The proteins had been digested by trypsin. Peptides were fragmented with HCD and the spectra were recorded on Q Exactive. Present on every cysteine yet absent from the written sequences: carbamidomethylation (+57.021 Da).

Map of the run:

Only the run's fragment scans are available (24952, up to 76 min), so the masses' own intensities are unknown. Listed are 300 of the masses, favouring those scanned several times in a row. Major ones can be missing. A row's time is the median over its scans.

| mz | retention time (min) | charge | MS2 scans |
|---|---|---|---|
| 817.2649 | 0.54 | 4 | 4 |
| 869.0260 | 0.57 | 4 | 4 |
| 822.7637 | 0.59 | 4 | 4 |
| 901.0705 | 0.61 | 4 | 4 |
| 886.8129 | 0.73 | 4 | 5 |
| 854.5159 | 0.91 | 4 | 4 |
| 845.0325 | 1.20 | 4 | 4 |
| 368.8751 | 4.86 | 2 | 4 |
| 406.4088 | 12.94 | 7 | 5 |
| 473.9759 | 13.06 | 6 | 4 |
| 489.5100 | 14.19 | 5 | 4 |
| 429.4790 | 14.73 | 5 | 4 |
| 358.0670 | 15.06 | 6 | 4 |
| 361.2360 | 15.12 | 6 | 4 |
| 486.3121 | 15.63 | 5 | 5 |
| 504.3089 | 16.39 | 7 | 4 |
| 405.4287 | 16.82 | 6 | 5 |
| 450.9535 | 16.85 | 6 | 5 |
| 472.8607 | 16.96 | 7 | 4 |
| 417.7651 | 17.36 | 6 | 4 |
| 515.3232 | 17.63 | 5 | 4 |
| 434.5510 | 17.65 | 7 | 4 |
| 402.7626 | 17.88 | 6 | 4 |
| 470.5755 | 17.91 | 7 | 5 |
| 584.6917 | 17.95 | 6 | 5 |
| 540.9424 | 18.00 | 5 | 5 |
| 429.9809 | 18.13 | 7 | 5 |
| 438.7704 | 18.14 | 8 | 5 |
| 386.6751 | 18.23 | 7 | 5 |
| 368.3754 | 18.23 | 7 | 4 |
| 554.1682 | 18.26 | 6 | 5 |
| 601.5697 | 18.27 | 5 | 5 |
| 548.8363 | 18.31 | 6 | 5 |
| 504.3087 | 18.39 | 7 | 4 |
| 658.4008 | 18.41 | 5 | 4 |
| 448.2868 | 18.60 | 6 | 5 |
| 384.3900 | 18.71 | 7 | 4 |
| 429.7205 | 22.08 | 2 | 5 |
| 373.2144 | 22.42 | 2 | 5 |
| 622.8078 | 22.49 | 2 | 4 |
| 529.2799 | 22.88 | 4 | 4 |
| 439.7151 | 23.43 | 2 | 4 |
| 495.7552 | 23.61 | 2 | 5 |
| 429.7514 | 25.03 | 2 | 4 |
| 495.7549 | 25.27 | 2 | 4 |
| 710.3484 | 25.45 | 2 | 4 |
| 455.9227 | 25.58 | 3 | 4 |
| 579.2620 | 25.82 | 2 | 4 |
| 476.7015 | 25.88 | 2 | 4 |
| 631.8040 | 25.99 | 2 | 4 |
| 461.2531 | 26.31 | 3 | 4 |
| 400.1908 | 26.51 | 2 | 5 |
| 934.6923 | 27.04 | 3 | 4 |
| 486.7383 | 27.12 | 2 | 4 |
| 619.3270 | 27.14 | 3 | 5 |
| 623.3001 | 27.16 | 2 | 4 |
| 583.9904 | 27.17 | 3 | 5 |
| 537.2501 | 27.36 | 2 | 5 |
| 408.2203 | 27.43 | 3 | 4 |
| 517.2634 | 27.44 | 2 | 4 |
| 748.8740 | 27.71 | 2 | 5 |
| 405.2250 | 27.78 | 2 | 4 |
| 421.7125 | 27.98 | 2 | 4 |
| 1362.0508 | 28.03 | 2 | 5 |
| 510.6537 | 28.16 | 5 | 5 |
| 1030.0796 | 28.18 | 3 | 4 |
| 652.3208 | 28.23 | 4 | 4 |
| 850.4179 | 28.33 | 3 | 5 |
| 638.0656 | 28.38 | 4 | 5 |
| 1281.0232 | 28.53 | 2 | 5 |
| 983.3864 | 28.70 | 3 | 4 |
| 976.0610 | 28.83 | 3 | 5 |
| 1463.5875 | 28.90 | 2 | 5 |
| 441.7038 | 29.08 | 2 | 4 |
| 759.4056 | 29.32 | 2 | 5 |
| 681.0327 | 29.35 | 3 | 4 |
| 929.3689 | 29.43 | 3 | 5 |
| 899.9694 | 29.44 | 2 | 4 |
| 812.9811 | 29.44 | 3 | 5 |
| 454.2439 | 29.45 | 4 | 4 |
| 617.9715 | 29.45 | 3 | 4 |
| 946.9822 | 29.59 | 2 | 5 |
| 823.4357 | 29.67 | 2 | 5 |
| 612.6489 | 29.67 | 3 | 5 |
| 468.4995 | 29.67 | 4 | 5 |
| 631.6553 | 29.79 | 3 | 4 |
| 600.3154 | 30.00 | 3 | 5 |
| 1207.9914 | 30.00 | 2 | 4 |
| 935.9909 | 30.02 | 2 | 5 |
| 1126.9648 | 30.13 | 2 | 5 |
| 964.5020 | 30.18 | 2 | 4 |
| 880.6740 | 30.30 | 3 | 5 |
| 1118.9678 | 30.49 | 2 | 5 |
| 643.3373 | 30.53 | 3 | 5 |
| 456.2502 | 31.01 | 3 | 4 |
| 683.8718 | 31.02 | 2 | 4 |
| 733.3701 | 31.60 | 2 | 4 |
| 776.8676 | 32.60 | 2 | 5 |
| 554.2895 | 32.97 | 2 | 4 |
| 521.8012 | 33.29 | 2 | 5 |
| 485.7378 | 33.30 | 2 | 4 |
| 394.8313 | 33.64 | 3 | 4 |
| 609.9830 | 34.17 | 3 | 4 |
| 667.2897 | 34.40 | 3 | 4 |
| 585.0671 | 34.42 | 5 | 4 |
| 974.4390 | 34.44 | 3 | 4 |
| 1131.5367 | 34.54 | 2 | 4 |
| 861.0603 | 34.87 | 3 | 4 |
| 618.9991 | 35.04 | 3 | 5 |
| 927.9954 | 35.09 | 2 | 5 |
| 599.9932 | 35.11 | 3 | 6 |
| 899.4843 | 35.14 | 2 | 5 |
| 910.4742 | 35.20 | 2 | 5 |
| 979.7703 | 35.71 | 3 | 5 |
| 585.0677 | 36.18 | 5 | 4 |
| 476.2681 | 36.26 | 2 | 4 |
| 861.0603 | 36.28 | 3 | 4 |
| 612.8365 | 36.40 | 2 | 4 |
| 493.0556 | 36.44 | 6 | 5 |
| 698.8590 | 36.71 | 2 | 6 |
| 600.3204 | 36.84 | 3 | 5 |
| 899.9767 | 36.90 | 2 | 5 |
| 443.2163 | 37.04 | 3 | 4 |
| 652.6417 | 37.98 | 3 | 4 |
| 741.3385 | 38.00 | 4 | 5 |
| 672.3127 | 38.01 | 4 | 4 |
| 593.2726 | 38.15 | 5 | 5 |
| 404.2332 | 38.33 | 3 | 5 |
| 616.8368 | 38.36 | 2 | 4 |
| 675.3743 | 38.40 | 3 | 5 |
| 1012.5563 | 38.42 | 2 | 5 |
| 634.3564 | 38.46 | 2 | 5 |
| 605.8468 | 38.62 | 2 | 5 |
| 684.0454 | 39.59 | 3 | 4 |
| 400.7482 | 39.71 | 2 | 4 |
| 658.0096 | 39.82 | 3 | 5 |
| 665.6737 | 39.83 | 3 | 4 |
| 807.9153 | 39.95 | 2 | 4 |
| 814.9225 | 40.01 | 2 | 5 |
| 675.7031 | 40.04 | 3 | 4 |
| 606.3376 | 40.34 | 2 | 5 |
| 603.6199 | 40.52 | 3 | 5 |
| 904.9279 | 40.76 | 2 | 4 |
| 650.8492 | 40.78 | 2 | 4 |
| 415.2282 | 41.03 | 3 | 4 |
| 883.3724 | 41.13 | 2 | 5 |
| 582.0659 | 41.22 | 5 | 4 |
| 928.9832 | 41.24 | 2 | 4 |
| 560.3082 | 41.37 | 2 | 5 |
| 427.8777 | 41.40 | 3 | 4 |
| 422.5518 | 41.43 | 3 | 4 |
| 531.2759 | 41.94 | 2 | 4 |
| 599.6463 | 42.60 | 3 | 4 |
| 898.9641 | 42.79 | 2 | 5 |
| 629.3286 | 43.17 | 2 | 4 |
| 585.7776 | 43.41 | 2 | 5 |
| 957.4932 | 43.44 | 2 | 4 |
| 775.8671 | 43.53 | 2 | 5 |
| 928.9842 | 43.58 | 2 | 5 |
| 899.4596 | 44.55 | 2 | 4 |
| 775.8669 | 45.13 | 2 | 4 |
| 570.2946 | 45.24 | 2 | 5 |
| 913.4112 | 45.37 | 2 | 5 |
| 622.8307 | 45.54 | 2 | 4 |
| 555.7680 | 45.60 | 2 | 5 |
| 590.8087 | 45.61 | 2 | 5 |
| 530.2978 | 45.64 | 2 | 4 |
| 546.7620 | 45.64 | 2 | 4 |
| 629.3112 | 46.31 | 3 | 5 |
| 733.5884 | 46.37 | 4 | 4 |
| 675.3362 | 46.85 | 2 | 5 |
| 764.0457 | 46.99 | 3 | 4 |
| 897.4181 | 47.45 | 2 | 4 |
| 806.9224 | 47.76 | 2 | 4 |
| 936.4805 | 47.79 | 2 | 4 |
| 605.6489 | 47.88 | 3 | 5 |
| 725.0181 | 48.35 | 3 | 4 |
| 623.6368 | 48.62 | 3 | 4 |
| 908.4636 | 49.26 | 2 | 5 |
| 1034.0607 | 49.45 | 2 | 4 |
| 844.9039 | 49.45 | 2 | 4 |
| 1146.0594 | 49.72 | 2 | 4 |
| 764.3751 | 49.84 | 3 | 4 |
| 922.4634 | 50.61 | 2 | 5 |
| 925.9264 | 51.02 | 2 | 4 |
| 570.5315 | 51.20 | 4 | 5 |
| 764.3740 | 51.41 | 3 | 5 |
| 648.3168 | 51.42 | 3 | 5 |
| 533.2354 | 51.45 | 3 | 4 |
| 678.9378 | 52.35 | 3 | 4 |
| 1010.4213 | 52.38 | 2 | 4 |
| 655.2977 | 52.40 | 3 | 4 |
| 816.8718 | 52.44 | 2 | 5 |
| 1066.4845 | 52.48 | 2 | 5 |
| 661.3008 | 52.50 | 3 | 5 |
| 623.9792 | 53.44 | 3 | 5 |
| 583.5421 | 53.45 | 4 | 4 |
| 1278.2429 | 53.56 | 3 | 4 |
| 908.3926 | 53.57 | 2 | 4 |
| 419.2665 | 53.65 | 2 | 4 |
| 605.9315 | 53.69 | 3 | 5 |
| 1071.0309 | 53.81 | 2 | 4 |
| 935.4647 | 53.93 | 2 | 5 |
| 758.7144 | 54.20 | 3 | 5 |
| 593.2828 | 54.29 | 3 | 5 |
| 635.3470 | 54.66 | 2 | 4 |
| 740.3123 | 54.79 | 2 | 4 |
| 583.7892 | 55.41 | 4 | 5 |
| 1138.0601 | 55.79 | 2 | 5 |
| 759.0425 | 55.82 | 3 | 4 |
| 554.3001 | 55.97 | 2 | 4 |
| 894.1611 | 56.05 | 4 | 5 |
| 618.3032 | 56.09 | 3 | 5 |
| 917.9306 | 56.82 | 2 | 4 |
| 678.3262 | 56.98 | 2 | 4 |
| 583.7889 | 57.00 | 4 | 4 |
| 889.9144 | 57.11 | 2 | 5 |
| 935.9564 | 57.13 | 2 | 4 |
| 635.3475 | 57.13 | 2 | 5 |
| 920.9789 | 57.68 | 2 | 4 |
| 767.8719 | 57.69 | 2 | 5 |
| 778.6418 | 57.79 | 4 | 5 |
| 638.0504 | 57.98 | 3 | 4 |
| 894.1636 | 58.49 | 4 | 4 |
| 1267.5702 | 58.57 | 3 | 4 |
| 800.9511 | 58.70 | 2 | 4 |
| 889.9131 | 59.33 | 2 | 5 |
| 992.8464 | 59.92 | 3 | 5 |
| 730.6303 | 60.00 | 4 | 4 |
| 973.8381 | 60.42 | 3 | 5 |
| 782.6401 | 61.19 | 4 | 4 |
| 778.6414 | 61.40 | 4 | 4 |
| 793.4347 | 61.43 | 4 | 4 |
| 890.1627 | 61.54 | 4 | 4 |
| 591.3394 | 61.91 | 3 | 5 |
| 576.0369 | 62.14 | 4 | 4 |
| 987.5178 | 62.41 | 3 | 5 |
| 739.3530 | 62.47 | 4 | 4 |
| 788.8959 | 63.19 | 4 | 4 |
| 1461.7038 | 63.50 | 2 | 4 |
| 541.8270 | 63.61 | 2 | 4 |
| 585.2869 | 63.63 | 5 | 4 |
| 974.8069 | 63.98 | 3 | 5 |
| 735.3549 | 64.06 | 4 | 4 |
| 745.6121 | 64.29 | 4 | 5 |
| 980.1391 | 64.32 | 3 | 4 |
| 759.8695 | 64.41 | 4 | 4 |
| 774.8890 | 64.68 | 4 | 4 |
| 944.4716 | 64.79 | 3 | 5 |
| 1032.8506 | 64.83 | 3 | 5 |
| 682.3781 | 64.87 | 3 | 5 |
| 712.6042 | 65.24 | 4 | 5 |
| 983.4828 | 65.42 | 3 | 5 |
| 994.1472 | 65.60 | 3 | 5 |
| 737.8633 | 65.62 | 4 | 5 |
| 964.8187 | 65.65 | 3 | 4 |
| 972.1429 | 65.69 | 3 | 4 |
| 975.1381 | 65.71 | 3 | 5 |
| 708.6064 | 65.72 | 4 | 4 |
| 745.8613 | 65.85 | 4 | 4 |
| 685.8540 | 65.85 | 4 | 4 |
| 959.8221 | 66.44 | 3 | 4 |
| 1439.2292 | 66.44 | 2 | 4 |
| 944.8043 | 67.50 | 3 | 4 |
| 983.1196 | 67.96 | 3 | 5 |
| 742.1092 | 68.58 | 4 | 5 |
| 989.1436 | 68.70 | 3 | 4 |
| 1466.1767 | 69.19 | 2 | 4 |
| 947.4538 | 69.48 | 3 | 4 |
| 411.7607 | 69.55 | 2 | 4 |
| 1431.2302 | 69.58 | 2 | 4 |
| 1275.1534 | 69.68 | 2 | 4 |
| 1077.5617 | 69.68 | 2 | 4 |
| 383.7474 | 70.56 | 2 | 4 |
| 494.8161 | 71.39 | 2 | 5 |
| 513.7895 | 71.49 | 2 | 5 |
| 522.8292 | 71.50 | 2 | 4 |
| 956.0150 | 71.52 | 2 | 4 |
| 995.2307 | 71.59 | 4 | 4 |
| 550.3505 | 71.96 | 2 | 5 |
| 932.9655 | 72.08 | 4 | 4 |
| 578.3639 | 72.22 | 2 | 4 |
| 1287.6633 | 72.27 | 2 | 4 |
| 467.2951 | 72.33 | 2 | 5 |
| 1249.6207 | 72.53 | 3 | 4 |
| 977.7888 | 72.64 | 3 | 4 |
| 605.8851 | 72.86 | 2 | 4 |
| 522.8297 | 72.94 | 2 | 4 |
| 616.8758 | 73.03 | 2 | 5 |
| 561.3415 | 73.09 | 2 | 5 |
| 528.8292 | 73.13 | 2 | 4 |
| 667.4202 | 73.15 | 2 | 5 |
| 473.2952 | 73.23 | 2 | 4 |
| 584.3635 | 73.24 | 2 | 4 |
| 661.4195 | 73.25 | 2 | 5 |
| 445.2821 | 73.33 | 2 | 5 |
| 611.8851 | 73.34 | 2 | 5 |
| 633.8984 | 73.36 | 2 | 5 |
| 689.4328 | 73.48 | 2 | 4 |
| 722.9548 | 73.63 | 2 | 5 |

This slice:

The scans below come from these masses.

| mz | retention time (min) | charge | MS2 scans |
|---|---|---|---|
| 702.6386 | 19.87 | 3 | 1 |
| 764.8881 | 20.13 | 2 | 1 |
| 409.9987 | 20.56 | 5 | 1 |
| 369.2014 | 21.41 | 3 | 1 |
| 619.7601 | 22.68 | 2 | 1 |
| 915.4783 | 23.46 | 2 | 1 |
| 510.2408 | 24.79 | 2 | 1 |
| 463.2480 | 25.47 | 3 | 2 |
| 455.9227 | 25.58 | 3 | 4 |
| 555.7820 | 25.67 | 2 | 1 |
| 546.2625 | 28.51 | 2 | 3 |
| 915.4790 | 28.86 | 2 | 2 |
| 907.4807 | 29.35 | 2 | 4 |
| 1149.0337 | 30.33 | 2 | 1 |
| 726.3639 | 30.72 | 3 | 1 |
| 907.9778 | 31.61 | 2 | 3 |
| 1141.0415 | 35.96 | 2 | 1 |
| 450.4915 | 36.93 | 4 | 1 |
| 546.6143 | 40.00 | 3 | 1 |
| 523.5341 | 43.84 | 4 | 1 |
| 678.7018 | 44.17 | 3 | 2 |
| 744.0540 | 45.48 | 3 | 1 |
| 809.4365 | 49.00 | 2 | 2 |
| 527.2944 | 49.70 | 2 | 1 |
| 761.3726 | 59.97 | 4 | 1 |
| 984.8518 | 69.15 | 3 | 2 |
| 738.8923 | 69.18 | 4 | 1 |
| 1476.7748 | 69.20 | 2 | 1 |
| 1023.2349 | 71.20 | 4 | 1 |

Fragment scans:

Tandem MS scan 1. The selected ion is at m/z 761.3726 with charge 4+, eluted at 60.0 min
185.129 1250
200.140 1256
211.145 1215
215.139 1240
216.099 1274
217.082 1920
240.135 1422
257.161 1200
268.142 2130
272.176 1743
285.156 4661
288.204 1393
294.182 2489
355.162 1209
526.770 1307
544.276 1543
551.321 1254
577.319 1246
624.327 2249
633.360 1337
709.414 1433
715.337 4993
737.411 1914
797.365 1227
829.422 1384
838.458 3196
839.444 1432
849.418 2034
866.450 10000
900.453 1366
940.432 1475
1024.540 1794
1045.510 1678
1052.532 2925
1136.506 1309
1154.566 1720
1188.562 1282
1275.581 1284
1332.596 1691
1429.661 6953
Plausible peptides:
- QRPGQGLEWIGDIYPGSGSTNYN(deam)EKFK [80%]
- QRPGQGLEWIGDIYPGSGSTN(deam)YNEKFK [10%]
Fragments explained for the leading candidate: 216.099: int(TN), 268.142: b2-NH3, 294.182: y2, 526.770: b9 2+, 551.321: y4, 624.327: b6, 709.414: a7, 715.337: y13 2+, 737.411: b7, 829.422: y6, 838.458: a8, 849.418: b8-NH3, 866.450: b8, 1024.540: a9, 1052.532: b9, 1188.562: y10, 1275.581: y11, 1332.596: y12, 1429.661: y13

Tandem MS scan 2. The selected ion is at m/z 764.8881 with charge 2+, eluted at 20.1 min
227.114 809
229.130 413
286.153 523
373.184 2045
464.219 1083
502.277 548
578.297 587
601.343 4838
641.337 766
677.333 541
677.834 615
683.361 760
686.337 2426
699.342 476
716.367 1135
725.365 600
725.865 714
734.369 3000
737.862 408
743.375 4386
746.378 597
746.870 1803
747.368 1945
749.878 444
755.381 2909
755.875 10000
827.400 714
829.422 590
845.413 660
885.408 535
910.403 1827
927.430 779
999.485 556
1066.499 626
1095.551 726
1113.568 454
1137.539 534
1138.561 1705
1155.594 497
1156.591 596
Plausible peptides:
- (carb)-SSRPGREDVGAAGAR [40%]
Peaks accounted for: 229.130: y2-NH3, 286.153: y3-NH3, 502.277: y6, 578.297: y12 2+, 601.343: y7, 677.834: b14 2+, 699.342: y8-NH3, 716.367: y8, 755.875: precursor-H2O 2+, 827.400: y9-H2O, 845.413: y9, 910.403: b8-H2O, 1066.499: b10-H2O, 1137.539: b11-H2O, 1138.561: y12-NH3, 1155.594: y12, 1156.591: y12 isotope

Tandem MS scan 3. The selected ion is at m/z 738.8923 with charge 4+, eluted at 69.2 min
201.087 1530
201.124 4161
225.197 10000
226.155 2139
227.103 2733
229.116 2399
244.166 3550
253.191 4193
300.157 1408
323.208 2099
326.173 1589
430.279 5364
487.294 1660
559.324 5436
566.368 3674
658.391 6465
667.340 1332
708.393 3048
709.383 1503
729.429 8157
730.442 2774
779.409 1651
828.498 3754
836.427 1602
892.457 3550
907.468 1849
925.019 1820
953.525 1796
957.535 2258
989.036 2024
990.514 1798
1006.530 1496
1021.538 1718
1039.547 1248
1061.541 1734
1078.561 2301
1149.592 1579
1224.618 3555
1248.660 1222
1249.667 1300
Plausible peptides:
- SSQSASSLEVAGPGREPLELEVAVEALAR [90%]
Peaks accounted for: 300.157: int(EVA), 430.279: y4, 559.324: y5, 658.391: y6, 729.429: y7, 828.498: y8, 925.019: y17 2+, 953.525: y18 2+, 957.535: y9, 989.036: y19 2+

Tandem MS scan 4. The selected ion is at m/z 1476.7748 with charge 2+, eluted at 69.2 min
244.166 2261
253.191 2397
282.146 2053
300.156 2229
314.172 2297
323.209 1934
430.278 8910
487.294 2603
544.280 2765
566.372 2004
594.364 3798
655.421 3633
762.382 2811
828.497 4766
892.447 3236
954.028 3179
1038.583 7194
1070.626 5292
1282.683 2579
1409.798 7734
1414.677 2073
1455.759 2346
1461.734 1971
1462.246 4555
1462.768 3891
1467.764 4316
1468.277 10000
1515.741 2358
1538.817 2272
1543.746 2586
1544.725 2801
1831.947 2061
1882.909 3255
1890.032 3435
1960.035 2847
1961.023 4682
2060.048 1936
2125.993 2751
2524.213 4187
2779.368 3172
Plausible peptides:
- SSQSASSLEVAGPGREPLELEVAVEALAR [60%]
Peaks accounted for: 282.146: int(EVA-H2O), 300.156: int(EVA), 314.172: int(EAL), 430.278: y4, 828.497: y8, 1038.583: y20 2+, 1070.626: y10, 1409.798: y13, 1414.677: b15, 1467.764: precursor-H2O 2+, 1468.277: precursor-NH3 2+, 1515.741: a16, 1538.817: y14, 1543.746: b16, 1882.909: b19, 1960.035: y19-NH3, 1961.023: y19-NH3 isotope

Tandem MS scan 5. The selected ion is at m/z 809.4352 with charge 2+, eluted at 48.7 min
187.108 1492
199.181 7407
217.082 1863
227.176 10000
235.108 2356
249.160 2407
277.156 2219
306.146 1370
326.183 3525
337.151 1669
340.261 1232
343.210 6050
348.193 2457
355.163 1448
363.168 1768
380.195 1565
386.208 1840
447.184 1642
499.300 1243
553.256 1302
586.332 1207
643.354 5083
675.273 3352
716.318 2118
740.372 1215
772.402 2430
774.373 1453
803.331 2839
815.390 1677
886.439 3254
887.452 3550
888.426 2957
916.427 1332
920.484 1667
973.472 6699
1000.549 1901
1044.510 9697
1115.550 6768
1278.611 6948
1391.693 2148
Plausible peptides:
- LLIYAASNQ(deam)GSGVPAR [95%]
Peaks accounted for: 199.181: a2, 227.176: b2, 235.108: int(YA), 249.160: int(IY-CO), 277.156: int(IY), 306.146: int(YAA), 326.183: y3-NH3, 340.261: b3, 343.210: y3, 348.193: int(IYA), 499.300: y5, 586.332: y6, 643.354: y7, 772.402: y8, 886.439: y9, 973.472: y10, 1044.510: y11, 1115.550: y12, 1278.611: y13, 1391.693: y14

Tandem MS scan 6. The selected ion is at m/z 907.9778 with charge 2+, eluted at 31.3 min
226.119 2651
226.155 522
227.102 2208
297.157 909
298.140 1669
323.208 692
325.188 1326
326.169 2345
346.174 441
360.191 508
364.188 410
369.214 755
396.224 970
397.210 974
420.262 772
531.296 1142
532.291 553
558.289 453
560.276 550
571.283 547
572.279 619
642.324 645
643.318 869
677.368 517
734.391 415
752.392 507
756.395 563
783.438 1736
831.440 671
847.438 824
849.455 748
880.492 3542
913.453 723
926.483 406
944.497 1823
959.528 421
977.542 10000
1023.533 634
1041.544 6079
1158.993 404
Plausible peptides:
- APQ(deam)VYTIPPPKEQM(ox)AK [70%]
- APQVYTIPPPKEQM(ox)AK via the M+1 peak [5%]
Fragments explained for the leading candidate: 298.140: b3, 323.208: int(PPK), 364.188: int(VYT), 369.214: a4, 397.210: b4, 420.262: int(PPPK), 558.289: y5-CH4SO, 560.276: b5, 643.318: b6-H2O, 677.368: int(PPPKEQ), 756.395: b7-H2O, 783.438: y7-CH4SO, 847.438: y7, 880.492: y8-CH4SO, 926.483: y8-H2O, 944.497: y8, 977.542: y9-CH4SO, 1023.533: y9-H2O, 1041.544: y9

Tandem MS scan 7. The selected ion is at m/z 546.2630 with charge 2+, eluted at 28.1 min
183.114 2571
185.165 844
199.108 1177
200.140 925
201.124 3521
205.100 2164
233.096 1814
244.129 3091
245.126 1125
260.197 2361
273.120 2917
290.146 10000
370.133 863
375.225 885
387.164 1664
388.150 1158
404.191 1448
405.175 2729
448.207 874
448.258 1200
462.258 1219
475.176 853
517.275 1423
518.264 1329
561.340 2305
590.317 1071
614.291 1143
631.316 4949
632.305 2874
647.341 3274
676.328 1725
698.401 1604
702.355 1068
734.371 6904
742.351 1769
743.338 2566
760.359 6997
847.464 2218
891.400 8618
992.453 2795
Plausible peptides:
- VTMQ(deam)NLNN(deam)R [60%]
- VTMQNLN(deam)N(deam)R [30%]
- VTMQN(deam)LNN(deam)R [5%]
Fragments explained for the leading candidate: 183.114: b2-H2O, 201.124: b2, 205.100: int(TM-CO), 233.096: int(TM), 273.120: y2-NH3, 290.146: y2, 387.164: y3-NH3, 404.191: y3, 517.275: y4, 614.291: y5-NH3, 631.316: y5, 743.338: y6-NH3, 760.359: y6, 891.400: y7, 992.453: y8

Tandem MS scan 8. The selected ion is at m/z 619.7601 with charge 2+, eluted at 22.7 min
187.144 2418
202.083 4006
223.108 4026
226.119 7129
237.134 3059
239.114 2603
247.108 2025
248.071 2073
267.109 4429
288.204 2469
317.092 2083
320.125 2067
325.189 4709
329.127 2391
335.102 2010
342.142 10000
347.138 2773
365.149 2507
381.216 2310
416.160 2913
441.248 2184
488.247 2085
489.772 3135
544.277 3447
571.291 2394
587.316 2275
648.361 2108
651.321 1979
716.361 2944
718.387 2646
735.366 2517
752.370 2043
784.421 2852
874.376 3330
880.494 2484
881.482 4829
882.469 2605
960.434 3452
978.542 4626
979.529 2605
Plausible peptides:
- NSYSCSVVHEG [25%]
Peaks accounted for: 202.083: b2, 342.142: y3, 347.138: b3-H2O, 365.149: b3, 874.376: y8

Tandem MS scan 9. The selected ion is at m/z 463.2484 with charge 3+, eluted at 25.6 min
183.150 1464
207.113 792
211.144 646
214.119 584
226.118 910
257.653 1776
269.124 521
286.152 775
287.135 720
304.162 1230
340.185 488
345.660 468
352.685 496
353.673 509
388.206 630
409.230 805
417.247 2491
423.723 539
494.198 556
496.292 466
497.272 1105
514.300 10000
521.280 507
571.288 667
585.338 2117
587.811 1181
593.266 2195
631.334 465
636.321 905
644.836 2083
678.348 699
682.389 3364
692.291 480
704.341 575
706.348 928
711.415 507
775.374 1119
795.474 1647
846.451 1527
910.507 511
Plausible peptides:
- VNNKDLPAPIER, carrying a sodium ion in place of a proton (+21.982 Da) at an undetermined site [90%]
Peaks accounted for: 183.150: int(LP-CO), 211.144: int(LP), 214.119: b2, 257.653: y4 2+, 286.152: y2-H2O, 287.135: y2-NH3, 304.162: y2, 340.185: int(PIE), 417.247: y3, 494.198: int(NNKD(na)), 496.292: y4-H2O, 497.272: y4-NH3, 514.300: y4, 585.338: y5, 587.811: y10 2+, 593.266: b5, 636.321: y11-NH3 2+, 644.836: y11 2+, 682.389: y6, 706.348: b6, 795.474: y7

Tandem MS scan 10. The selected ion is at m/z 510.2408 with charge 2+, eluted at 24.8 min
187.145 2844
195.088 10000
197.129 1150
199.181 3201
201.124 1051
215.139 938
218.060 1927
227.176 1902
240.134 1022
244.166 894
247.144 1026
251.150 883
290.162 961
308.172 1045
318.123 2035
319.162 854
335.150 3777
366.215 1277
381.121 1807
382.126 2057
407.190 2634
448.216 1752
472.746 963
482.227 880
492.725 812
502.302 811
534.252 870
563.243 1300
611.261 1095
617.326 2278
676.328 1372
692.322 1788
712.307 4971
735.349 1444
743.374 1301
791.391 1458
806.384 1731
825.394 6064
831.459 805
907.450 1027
Plausible peptides:
- GHLTFECR [98%]
Peaks accounted for: 195.088: b2, 290.162: b3-H2O, 308.172: b3, 318.123: y2-NH3, 335.150: y2, 611.261: y4, 712.307: y5, 825.394: y6

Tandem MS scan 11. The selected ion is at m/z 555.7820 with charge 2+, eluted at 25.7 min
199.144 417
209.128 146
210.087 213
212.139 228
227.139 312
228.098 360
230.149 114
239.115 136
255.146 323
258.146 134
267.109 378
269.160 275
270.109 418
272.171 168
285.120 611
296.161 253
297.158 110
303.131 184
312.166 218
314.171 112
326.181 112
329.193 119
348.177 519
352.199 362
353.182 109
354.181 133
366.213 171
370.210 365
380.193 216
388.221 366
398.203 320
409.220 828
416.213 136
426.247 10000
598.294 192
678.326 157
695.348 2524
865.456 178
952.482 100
Plausible peptides:
- GTSGLPGDPGPR [99%]
Peaks accounted for: 228.098: b3-H2O, 255.146: y2-NH3, 258.146: int(SGL), 270.109: int(PGD), 272.171: y2, 285.120: b4-H2O, 303.131: b4, 312.166: y3-NH3, 329.193: y3, 348.177: y7 2+, 388.221: a5, 398.203: b5-H2O, 409.220: y4-NH3, 416.213: b5, 426.247: y4, 598.294: y6, 678.326: y7-NH3, 695.348: y7, 865.456: y9, 952.482: y10

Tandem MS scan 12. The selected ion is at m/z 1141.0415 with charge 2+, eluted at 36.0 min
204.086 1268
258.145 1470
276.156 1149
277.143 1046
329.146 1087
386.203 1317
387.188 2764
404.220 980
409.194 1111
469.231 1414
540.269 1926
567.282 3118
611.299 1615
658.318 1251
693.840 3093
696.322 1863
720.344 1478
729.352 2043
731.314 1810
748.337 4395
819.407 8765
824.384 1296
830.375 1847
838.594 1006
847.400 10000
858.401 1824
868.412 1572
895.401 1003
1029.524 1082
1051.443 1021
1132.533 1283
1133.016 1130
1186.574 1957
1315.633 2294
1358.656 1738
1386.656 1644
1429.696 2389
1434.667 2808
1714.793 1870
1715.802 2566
Plausible peptides:
- HRDHAMVPLEEAAQEYQEK [99%]
Peaks accounted for: 258.145: y2-H2O, 276.156: y2, 277.143: b2-NH3, 329.146: int(AQE), 386.203: y3-H2O, 387.188: y3-NH3, 404.220: y3, 409.194: b3, 469.231: int(PLEE), 540.269: int(PLEEA), 567.282: y4, 658.318: b11 2+, 693.840: b12 2+, 696.322: y5, 720.344: b13-H2O 2+, 729.352: b13 2+, 731.314: b6-NH3, 748.337: b6, 819.407: a7, 824.384: y6, 830.375: b7-NH3, 847.400: b7, 868.412: y15 2+, 895.401: y7, 1132.533: precursor-NH3 2+, 1186.574: b10, 1315.633: b11, 1358.656: a12, 1386.656: b12, 1434.667: y12, 1714.793: b15, 1715.802: b15 isotope

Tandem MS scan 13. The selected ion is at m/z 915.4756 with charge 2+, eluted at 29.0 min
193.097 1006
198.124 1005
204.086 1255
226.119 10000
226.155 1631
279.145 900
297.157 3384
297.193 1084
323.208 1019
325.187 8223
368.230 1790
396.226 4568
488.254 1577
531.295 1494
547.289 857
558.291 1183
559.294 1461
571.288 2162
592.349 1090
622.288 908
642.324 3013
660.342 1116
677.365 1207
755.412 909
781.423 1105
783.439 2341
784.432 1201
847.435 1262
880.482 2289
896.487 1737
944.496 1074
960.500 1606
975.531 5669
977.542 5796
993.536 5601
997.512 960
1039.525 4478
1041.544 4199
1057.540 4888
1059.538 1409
Plausible peptides:
- APQVYTIPPPKEQM(diox)AK [35%]
Peaks accounted for: 279.145: b3-H2O, 297.157: b3, 323.208: int(PPK), 325.187: int(PQV), 368.230: a4, 396.226: b4, 488.254: int(PQVY), 531.295: a5, 559.294: b5, 642.324: b6-H2O, 660.342: b6, 677.365: int(PPPKEQ), 755.412: b7-H2O, 960.500: y8, 1039.525: y9-H2O, 1057.540: y9

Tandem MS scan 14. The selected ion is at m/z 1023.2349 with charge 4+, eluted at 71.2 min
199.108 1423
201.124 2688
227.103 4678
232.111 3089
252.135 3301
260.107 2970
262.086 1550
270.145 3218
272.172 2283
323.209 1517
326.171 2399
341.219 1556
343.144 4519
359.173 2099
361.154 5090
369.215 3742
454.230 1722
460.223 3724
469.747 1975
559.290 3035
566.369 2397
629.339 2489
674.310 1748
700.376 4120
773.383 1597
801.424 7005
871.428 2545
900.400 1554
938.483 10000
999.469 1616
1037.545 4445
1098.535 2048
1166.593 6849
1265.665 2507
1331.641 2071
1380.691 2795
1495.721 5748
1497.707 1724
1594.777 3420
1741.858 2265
Plausible peptides: no reliable match

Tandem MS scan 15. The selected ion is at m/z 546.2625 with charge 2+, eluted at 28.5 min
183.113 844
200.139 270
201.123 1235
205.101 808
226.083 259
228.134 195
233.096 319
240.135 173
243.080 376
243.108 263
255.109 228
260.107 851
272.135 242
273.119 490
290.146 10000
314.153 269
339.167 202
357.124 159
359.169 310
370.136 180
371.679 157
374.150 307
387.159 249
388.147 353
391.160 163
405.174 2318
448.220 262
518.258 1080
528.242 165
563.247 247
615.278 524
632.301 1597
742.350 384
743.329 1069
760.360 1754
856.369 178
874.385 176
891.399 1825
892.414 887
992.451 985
Plausible peptides:
- VTMQNLN(deam)N(deam)R [99%]
Peaks accounted for: 183.113: b2-H2O, 200.139: int(NL-CO), 201.123: b2, 205.101: int(TM-CO), 228.134: int(NL), 233.096: int(TM), 243.108: int(QN), 260.107: int(MQ), 272.135: y2-H2O, 273.119: y2-NH3, 290.146: y2, 314.153: b3-H2O, 374.150: int(MQN), 388.147: y3-NH3, 405.174: y3, 518.258: y4, 615.278: y5-NH3, 632.301: y5, 743.329: y6-NH3, 760.360: y6, 891.399: y7, 992.451: y8

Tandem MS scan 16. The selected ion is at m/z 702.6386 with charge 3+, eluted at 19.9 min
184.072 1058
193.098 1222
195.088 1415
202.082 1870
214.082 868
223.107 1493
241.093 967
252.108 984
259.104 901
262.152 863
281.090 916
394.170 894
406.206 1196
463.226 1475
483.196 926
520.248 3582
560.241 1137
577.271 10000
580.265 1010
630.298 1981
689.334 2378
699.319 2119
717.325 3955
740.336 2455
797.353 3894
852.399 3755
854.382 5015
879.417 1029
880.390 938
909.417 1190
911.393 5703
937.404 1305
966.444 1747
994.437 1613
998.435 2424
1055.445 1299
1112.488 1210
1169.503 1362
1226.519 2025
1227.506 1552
Plausible peptides: not identified

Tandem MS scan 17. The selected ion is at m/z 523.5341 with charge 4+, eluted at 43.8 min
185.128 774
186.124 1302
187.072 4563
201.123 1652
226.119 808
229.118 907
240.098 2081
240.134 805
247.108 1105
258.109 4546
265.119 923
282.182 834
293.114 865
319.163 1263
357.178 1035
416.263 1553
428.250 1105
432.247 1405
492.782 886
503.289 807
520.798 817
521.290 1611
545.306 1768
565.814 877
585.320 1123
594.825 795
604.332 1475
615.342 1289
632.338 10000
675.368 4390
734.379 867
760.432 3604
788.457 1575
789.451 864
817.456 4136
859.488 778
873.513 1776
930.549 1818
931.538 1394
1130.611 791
Plausible peptides: no confident match

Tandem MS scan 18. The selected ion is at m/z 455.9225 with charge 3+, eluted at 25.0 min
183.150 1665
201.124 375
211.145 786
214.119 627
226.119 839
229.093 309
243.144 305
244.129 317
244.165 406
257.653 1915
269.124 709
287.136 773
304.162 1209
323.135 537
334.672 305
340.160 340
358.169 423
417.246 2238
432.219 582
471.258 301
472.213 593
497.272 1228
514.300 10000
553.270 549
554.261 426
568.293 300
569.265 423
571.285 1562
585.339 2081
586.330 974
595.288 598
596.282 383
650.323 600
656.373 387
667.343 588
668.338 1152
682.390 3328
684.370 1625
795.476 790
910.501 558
Compared with scan 9, the neutral mass is about 21.98 Da lighter. Recurring here: scan 9's b2, y2, y3, y4, y4 2+, y5, y6 and y7. Shifted by that mass: that scan's b5 to 571.285, b6 to 684.370.
Plausible peptides:
- VNNKDLPAPIER [99%]
Peaks accounted for: 183.150: int(LP-CO), 211.145: int(LP), 214.119: b2, 229.093: int(NN), 243.144: int(NK), 244.129: int(KD), 257.653: y4 2+, 287.136: y2-NH3, 304.162: y2, 417.246: y3, 471.258: int(NKDL), 472.213: int(NNKD), 497.272: y4-NH3, 514.300: y4, 553.270: b5-H2O, 554.261: b5-NH3, 571.285: b5, 585.339: y5, 656.373: a6, 667.343: b6-NH3, 682.390: y6, 684.370: b6, 795.476: y7, 910.501: y8

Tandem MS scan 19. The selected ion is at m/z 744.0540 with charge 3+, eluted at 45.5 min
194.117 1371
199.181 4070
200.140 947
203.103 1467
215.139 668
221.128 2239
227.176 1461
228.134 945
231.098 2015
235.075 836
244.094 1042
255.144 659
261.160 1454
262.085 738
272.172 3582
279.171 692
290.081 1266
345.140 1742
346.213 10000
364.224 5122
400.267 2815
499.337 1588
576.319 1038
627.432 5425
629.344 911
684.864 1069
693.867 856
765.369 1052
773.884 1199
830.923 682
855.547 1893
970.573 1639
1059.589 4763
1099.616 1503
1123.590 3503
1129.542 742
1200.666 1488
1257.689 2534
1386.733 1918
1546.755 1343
Plausible peptides:
- ILTENLCEGTEDLDKVKPR [99%]
Peaks accounted for: 199.181: a2, 200.140: int(NL-CO), 203.103: int(TE-CO), 215.139: int(LT), 227.176: b2, 228.134: int(NL), 231.098: int(TE), 244.094: int(EN), 255.144: y2-NH3, 262.085: int(CE-CO), 272.172: y2, 290.081: int(CE), 345.140: int(TEN), 400.267: y3, 499.337: y4, 627.432: y5, 629.344: y11 2+, 684.864: y12-H2O 2+, 693.867: y12 2+, 765.369: y13-NH3 2+, 773.884: y13 2+, 855.547: y7, 970.573: y8, 1099.616: y9, 1200.666: y10, 1257.689: y11, 1386.733: y12, 1546.755: y13

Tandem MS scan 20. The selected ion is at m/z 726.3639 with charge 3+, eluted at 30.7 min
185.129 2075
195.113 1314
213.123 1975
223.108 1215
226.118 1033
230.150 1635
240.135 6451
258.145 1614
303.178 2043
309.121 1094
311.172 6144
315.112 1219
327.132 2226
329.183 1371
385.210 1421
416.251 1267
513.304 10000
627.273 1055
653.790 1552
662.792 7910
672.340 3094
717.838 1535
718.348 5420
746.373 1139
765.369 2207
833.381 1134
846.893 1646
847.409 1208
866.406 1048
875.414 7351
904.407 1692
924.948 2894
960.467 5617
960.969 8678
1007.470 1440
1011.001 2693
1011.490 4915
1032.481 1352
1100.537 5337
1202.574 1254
Plausible peptides:
- (carb)-ITAVGYGESRPVADNATEAGR [85%]
Peaks accounted for: 230.150: a2, 240.135: b2-H2O, 258.145: b2, 303.178: y3, 311.172: b3-H2O, 329.183: b3, 672.340: y13 2+, 718.348: y7, 765.369: y15 2+, 833.381: y8, 866.406: y17-H2O 2+, 875.414: y17 2+, 904.407: y9, 924.948: y18 2+, 960.467: y19 2+, 960.969: y19 2+ isotope, 1100.537: y11

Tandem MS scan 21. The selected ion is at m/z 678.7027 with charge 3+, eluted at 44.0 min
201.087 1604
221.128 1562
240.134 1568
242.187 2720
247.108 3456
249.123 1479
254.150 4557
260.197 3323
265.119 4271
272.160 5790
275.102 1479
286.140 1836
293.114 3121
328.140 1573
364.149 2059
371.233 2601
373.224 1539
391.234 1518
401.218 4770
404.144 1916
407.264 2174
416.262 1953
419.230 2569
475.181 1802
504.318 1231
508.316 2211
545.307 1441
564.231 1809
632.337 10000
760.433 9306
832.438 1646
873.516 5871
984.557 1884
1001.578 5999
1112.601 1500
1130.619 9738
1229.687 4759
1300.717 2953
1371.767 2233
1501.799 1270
Plausible peptides:
- LKEYEAAVEQLKSEQIR [99%]
Peaks accounted for: 201.087: int(EA), 242.187: b2, 265.119: int(EY-CO), 275.102: int(EY-H2O), 293.114: int(EY), 364.149: int(YEA), 371.233: b3, 416.262: y3, 545.307: y4, 632.337: y5, 760.433: y6, 832.438: y14 2+, 873.516: y7, 984.557: y8-NH3, 1001.578: y8, 1112.601: y9-H2O, 1130.619: y9, 1229.687: y10, 1300.717: y11, 1371.767: y12

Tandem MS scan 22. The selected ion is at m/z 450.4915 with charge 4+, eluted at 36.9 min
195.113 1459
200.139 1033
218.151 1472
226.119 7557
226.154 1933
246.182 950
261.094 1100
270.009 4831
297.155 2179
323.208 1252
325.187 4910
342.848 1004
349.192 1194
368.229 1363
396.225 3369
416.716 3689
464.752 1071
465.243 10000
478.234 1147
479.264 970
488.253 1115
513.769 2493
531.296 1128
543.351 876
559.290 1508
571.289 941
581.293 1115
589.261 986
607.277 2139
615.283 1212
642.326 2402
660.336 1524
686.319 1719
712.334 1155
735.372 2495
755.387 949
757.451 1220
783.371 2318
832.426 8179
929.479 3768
Plausible peptides:
- APQVYTIPPPKEQ(deam)MAK [99%]
Peaks accounted for: 195.113: int(PP), 200.139: y2-H2O, 218.151: y2, 226.119: int(PQ), 226.154: int(PK), 297.155: b3, 323.208: int(PPK), 325.187: int(PQV), 342.848: y9 3+, 349.192: y3, 368.229: a4, 396.225: b4, 416.716: y7 2+, 465.243: y8 2+, 478.234: y4, 488.253: int(PQVY), 513.769: y9 2+, 531.296: a5, 559.290: b5, 581.293: int(PPKEQ(deam)), 589.261: y5-H2O, 607.277: y5, 615.283: int(PKEQ(deam)M), 642.326: b6-H2O, 660.336: b6, 686.319: int(PKEQ(deam)MA), 712.334: int(PPKEQ(deam)M), 735.372: y6, 832.426: y7, 929.479: y8

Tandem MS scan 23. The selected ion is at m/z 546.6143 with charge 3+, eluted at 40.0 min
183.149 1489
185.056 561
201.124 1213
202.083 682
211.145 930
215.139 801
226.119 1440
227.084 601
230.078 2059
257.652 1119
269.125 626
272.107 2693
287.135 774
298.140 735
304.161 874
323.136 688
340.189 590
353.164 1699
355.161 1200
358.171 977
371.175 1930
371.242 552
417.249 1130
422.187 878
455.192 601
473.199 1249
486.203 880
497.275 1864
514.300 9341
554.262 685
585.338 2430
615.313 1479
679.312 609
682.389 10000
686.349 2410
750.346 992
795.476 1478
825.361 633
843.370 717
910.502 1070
Plausible peptides:
- SFRYSSDLIRHEK [90%]
Peaks accounted for: 269.125: b4-NH3 2+, 422.187: b7 2+, 554.262: b4, 615.313: y10-H2O 2+, 682.389: y5, 795.476: y6, 825.361: b7-H2O, 843.370: b7, 910.502: y7

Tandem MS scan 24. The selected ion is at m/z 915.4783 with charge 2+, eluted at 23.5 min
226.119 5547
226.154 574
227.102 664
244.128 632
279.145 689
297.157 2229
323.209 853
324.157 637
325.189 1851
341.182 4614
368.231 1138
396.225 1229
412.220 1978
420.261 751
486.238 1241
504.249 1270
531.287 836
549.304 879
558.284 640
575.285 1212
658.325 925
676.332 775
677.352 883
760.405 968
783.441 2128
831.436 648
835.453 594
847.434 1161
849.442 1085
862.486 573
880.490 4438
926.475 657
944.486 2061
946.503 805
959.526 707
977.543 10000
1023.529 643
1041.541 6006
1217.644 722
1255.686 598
Plausible peptides: not identified

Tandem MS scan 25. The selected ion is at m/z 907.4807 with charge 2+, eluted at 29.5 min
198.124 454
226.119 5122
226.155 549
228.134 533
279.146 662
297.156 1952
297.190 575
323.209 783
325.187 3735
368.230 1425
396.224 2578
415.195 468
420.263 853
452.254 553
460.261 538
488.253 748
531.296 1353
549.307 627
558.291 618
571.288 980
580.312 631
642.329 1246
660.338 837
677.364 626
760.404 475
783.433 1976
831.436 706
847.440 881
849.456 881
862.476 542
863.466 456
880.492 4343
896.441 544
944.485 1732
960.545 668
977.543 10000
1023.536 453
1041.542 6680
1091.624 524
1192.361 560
Plausible peptides:
- APQVYTIPPPKEQM(ox)AK [40%]
Peaks accounted for: 279.146: b3-H2O, 297.156: b3, 323.209: int(PPK), 325.187: int(PQV), 368.230: a4, 396.224: b4, 420.263: int(PPPK), 452.254: int(PPKE), 488.253: int(PQVY), 549.307: int(PPPKE), 558.291: y5-CH4SO, 580.312: int(PPKEQ), 642.329: b6-H2O, 660.338: b6, 677.364: int(PPPKEQ), 783.433: y7-CH4SO, 847.440: y7, 880.492: y8-CH4SO, 944.485: y8, 977.543: y9-CH4SO, 1023.536: y9-H2O, 1041.542: y9

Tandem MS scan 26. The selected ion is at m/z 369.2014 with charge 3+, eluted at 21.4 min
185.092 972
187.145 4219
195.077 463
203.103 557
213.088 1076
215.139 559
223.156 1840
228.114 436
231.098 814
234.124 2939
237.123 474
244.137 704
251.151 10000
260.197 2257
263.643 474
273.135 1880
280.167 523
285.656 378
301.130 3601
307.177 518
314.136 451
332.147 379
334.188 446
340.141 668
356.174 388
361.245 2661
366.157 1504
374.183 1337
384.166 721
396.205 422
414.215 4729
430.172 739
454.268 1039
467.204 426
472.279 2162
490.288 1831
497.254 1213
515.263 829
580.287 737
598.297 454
Plausible peptides:
- LHYTTETIK [99%]
Peaks accounted for: 185.092: int(TT-H2O), 187.145: int(TI-CO), 203.103: int(TT), 213.088: int(TE-H2O), 215.139: int(TI), 223.156: a2, 231.098: int(TE), 251.151: b2, 260.197: y2, 273.135: int(HY-CO), 301.130: int(HY), 314.136: int(TTE-H2O), 332.147: int(TTE), 361.245: y3, 396.205: b3-H2O, 414.215: b3, 472.279: y4-H2O, 490.288: y4, 497.254: b4-H2O, 515.263: b4, 598.297: b5-H2O

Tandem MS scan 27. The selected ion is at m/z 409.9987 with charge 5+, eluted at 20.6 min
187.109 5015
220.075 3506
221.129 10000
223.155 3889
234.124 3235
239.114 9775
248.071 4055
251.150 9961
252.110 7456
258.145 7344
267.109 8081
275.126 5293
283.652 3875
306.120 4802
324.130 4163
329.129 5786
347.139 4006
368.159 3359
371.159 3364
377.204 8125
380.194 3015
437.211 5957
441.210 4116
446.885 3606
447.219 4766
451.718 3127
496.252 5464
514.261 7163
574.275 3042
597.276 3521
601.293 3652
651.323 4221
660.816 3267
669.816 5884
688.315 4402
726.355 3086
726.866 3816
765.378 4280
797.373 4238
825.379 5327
Plausible peptides:
- FTCSVLHEGLHNHHTEK [99%]
Peaks accounted for: 221.129: a2, 258.145: y2-H2O, 306.120: int(HEG-H2O), 324.130: int(HEG), 329.129: int(CSV-H2O), 347.139: int(CSV), 368.159: int(HTE), 377.204: y3, 380.194: int(LHE), 446.885: y11 3+, 447.219: y11 3+ isotope, 451.718: y7 2+, 496.252: y4-H2O, 514.261: y4, 601.293: y10 2+, 651.323: y5, 660.816: y11-H2O 2+, 669.816: y11 2+, 726.355: y12 2+, 765.378: y6

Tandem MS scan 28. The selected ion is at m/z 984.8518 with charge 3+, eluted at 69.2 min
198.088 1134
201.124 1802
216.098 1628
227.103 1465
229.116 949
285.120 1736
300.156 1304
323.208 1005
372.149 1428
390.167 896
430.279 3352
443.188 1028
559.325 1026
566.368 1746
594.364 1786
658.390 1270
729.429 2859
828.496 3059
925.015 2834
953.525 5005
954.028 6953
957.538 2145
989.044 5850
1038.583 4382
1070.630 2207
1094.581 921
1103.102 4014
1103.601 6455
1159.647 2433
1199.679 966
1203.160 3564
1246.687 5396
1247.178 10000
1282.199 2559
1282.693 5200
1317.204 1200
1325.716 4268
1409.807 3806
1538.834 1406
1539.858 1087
Same neutral mass as scan 3, in a different charge state and at about the same time. Shared peaks include scan 3's y5, y6, y7, y8, y9, y17 2+, y18 2+ and y19 2+.
Plausible peptides:
- SSQSASSLEVAGPGREPLELEVAVEALAR [99%]
Peaks accounted for: 198.088: int(SQ-H2O), 201.124: int(SL), 216.098: int(SQ), 227.103: int(EP), 285.120: b3-H2O, 300.156: int(EVA), 372.149: b4-H2O, 390.167: b4, 430.279: y4, 443.188: b5-H2O, 559.325: y5, 658.390: y6, 729.429: y7, 828.496: y8, 925.015: y17 2+, 953.525: y18 2+, 954.028: y18 2+ isotope, 957.538: y9, 989.044: y19 2+, 1038.583: y20 2+, 1070.630: y10, 1094.581: y21-NH3 2+, 1103.102: y21 2+, 1103.601: y21 2+ isotope, 1159.647: y22 2+, 1199.679: y11, 1203.160: y23 2+, 1246.687: y24 2+, 1247.178: y24 2+ isotope, 1282.199: y25 2+, 1282.693: y25 2+ isotope, 1317.204: y26-NH3 2+, 1325.716: y26 2+, 1409.807: y13, 1538.834: y14

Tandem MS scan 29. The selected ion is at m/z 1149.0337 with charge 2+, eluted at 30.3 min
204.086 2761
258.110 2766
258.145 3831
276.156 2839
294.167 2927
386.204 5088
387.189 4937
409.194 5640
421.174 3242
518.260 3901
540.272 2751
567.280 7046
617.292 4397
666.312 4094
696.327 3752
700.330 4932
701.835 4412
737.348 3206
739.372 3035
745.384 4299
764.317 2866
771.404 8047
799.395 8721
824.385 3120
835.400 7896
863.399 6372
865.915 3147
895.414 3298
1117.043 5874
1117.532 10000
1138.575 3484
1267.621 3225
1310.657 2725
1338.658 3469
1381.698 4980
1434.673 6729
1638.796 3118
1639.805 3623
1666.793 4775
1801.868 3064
Relative to scan 12, the neutral mass is about 15.98 Da heavier. Shared peaks include that scan's b3, y2, y4, y5, y6, y7 and y12. Moved by the same mass, divided by the ion's charge: scan 12's b6 to 764.317, b7 to 863.399, b11 2+ to 666.312, b12 2+ to 701.835, b13 2+ to 737.348.
Plausible peptides:
- HRDHAM(ox)VPLEEAAQEYQEK [99%]
Peaks accounted for: 258.110: int(QE), 258.145: y2-H2O, 276.156: y2, 294.167: b2, 386.204: y3-H2O, 387.189: y3-NH3, 409.194: b3, 421.174: int(QEY), 540.272: int(PLEEA), 567.280: y4, 617.292: b5, 666.312: b11 2+, 696.327: y5, 700.330: b6-CH4SO, 701.835: b12 2+, 737.348: b13 2+, 764.317: b6, 799.395: b7-CH4SO, 824.385: y6, 835.400: a7, 863.399: b7, 865.915: b15 2+, 895.414: y7, 1117.043: precursor-CH4SO 2+, 1138.575: b10-CH4SO, 1267.621: b11-CH4SO, 1338.658: b12-CH4SO, 1434.673: y12, 1666.793: b15-CH4SO

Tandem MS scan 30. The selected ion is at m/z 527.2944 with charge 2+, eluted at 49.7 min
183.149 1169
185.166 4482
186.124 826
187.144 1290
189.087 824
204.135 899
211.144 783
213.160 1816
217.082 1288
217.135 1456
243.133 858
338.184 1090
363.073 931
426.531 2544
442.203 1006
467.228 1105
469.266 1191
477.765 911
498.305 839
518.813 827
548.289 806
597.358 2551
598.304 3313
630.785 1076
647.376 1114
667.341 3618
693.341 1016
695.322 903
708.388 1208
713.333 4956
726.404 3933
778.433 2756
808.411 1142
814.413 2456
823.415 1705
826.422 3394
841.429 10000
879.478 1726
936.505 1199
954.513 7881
Plausible peptides:
- VLN(deam)LQYFR [65%]
Peaks accounted for: 185.166: a2, 213.160: b2, 477.765: y7 2+, 726.404: y5, 841.429: y6, 879.478: b7, 954.513: y7

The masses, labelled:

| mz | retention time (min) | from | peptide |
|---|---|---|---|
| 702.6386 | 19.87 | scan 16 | no label |
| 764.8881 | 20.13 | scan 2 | (carb)-SSRPGREDVGAAGAR (only a guess) |
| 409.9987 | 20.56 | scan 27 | FTCSVLHEGLHNHHTEK |
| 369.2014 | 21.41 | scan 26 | LHYTTETIK |
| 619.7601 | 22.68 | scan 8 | NSYSCSVVHEG (only a guess) |
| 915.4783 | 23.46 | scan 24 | no label |
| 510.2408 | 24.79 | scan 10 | GHLTFECR |
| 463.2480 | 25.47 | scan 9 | VNNKDLPAPIER with a sodium ion in place of a proton (+21.982 Da) (unlocalised) |
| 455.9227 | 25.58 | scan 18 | VNNKDLPAPIER |
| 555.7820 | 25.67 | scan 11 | GTSGLPGDPGPR |
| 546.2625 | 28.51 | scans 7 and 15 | VTMQNLN(deam)N(deam)R |
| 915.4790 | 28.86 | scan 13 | APQVYTIPPPKEQM(diox)AK (only a guess) |
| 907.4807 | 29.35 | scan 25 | APQVYTIPPPKEQM(ox)AK (only a guess) |
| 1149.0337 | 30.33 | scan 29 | HRDHAM(ox)VPLEEAAQEYQEK |
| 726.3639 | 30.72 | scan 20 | (carb)-ITAVGYGESRPVADNATEAGR |
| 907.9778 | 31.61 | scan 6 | APQ(deam)VYTIPPPKEQM(ox)AK (uncertain) |
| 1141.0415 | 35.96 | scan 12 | HRDHAMVPLEEAAQEYQEK |
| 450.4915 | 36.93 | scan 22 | APQVYTIPPPKEQ(deam)MAK |
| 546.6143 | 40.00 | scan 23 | SFRYSSDLIRHEK |
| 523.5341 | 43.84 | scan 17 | no label |
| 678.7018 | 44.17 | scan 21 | LKEYEAAVEQLKSEQIR |
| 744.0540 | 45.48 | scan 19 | ILTENLCEGTEDLDKVKPR |
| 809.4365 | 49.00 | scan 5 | LLIYAASNQ(deam)GSGVPAR |
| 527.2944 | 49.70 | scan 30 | VLN(deam)LQYFR (uncertain) |
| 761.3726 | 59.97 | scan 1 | QRPGQGLEWIGDIYPGSGSTNYN(deam)EKFK (site uncertain) |
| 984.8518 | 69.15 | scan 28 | SSQSASSLEVAGPGREPLELEVAVEALAR |
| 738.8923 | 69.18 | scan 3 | SSQSASSLEVAGPGREPLELEVAVEALAR |
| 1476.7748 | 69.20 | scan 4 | SSQSASSLEVAGPGREPLELEVAVEALAR (uncertain) |
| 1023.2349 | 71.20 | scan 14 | no label |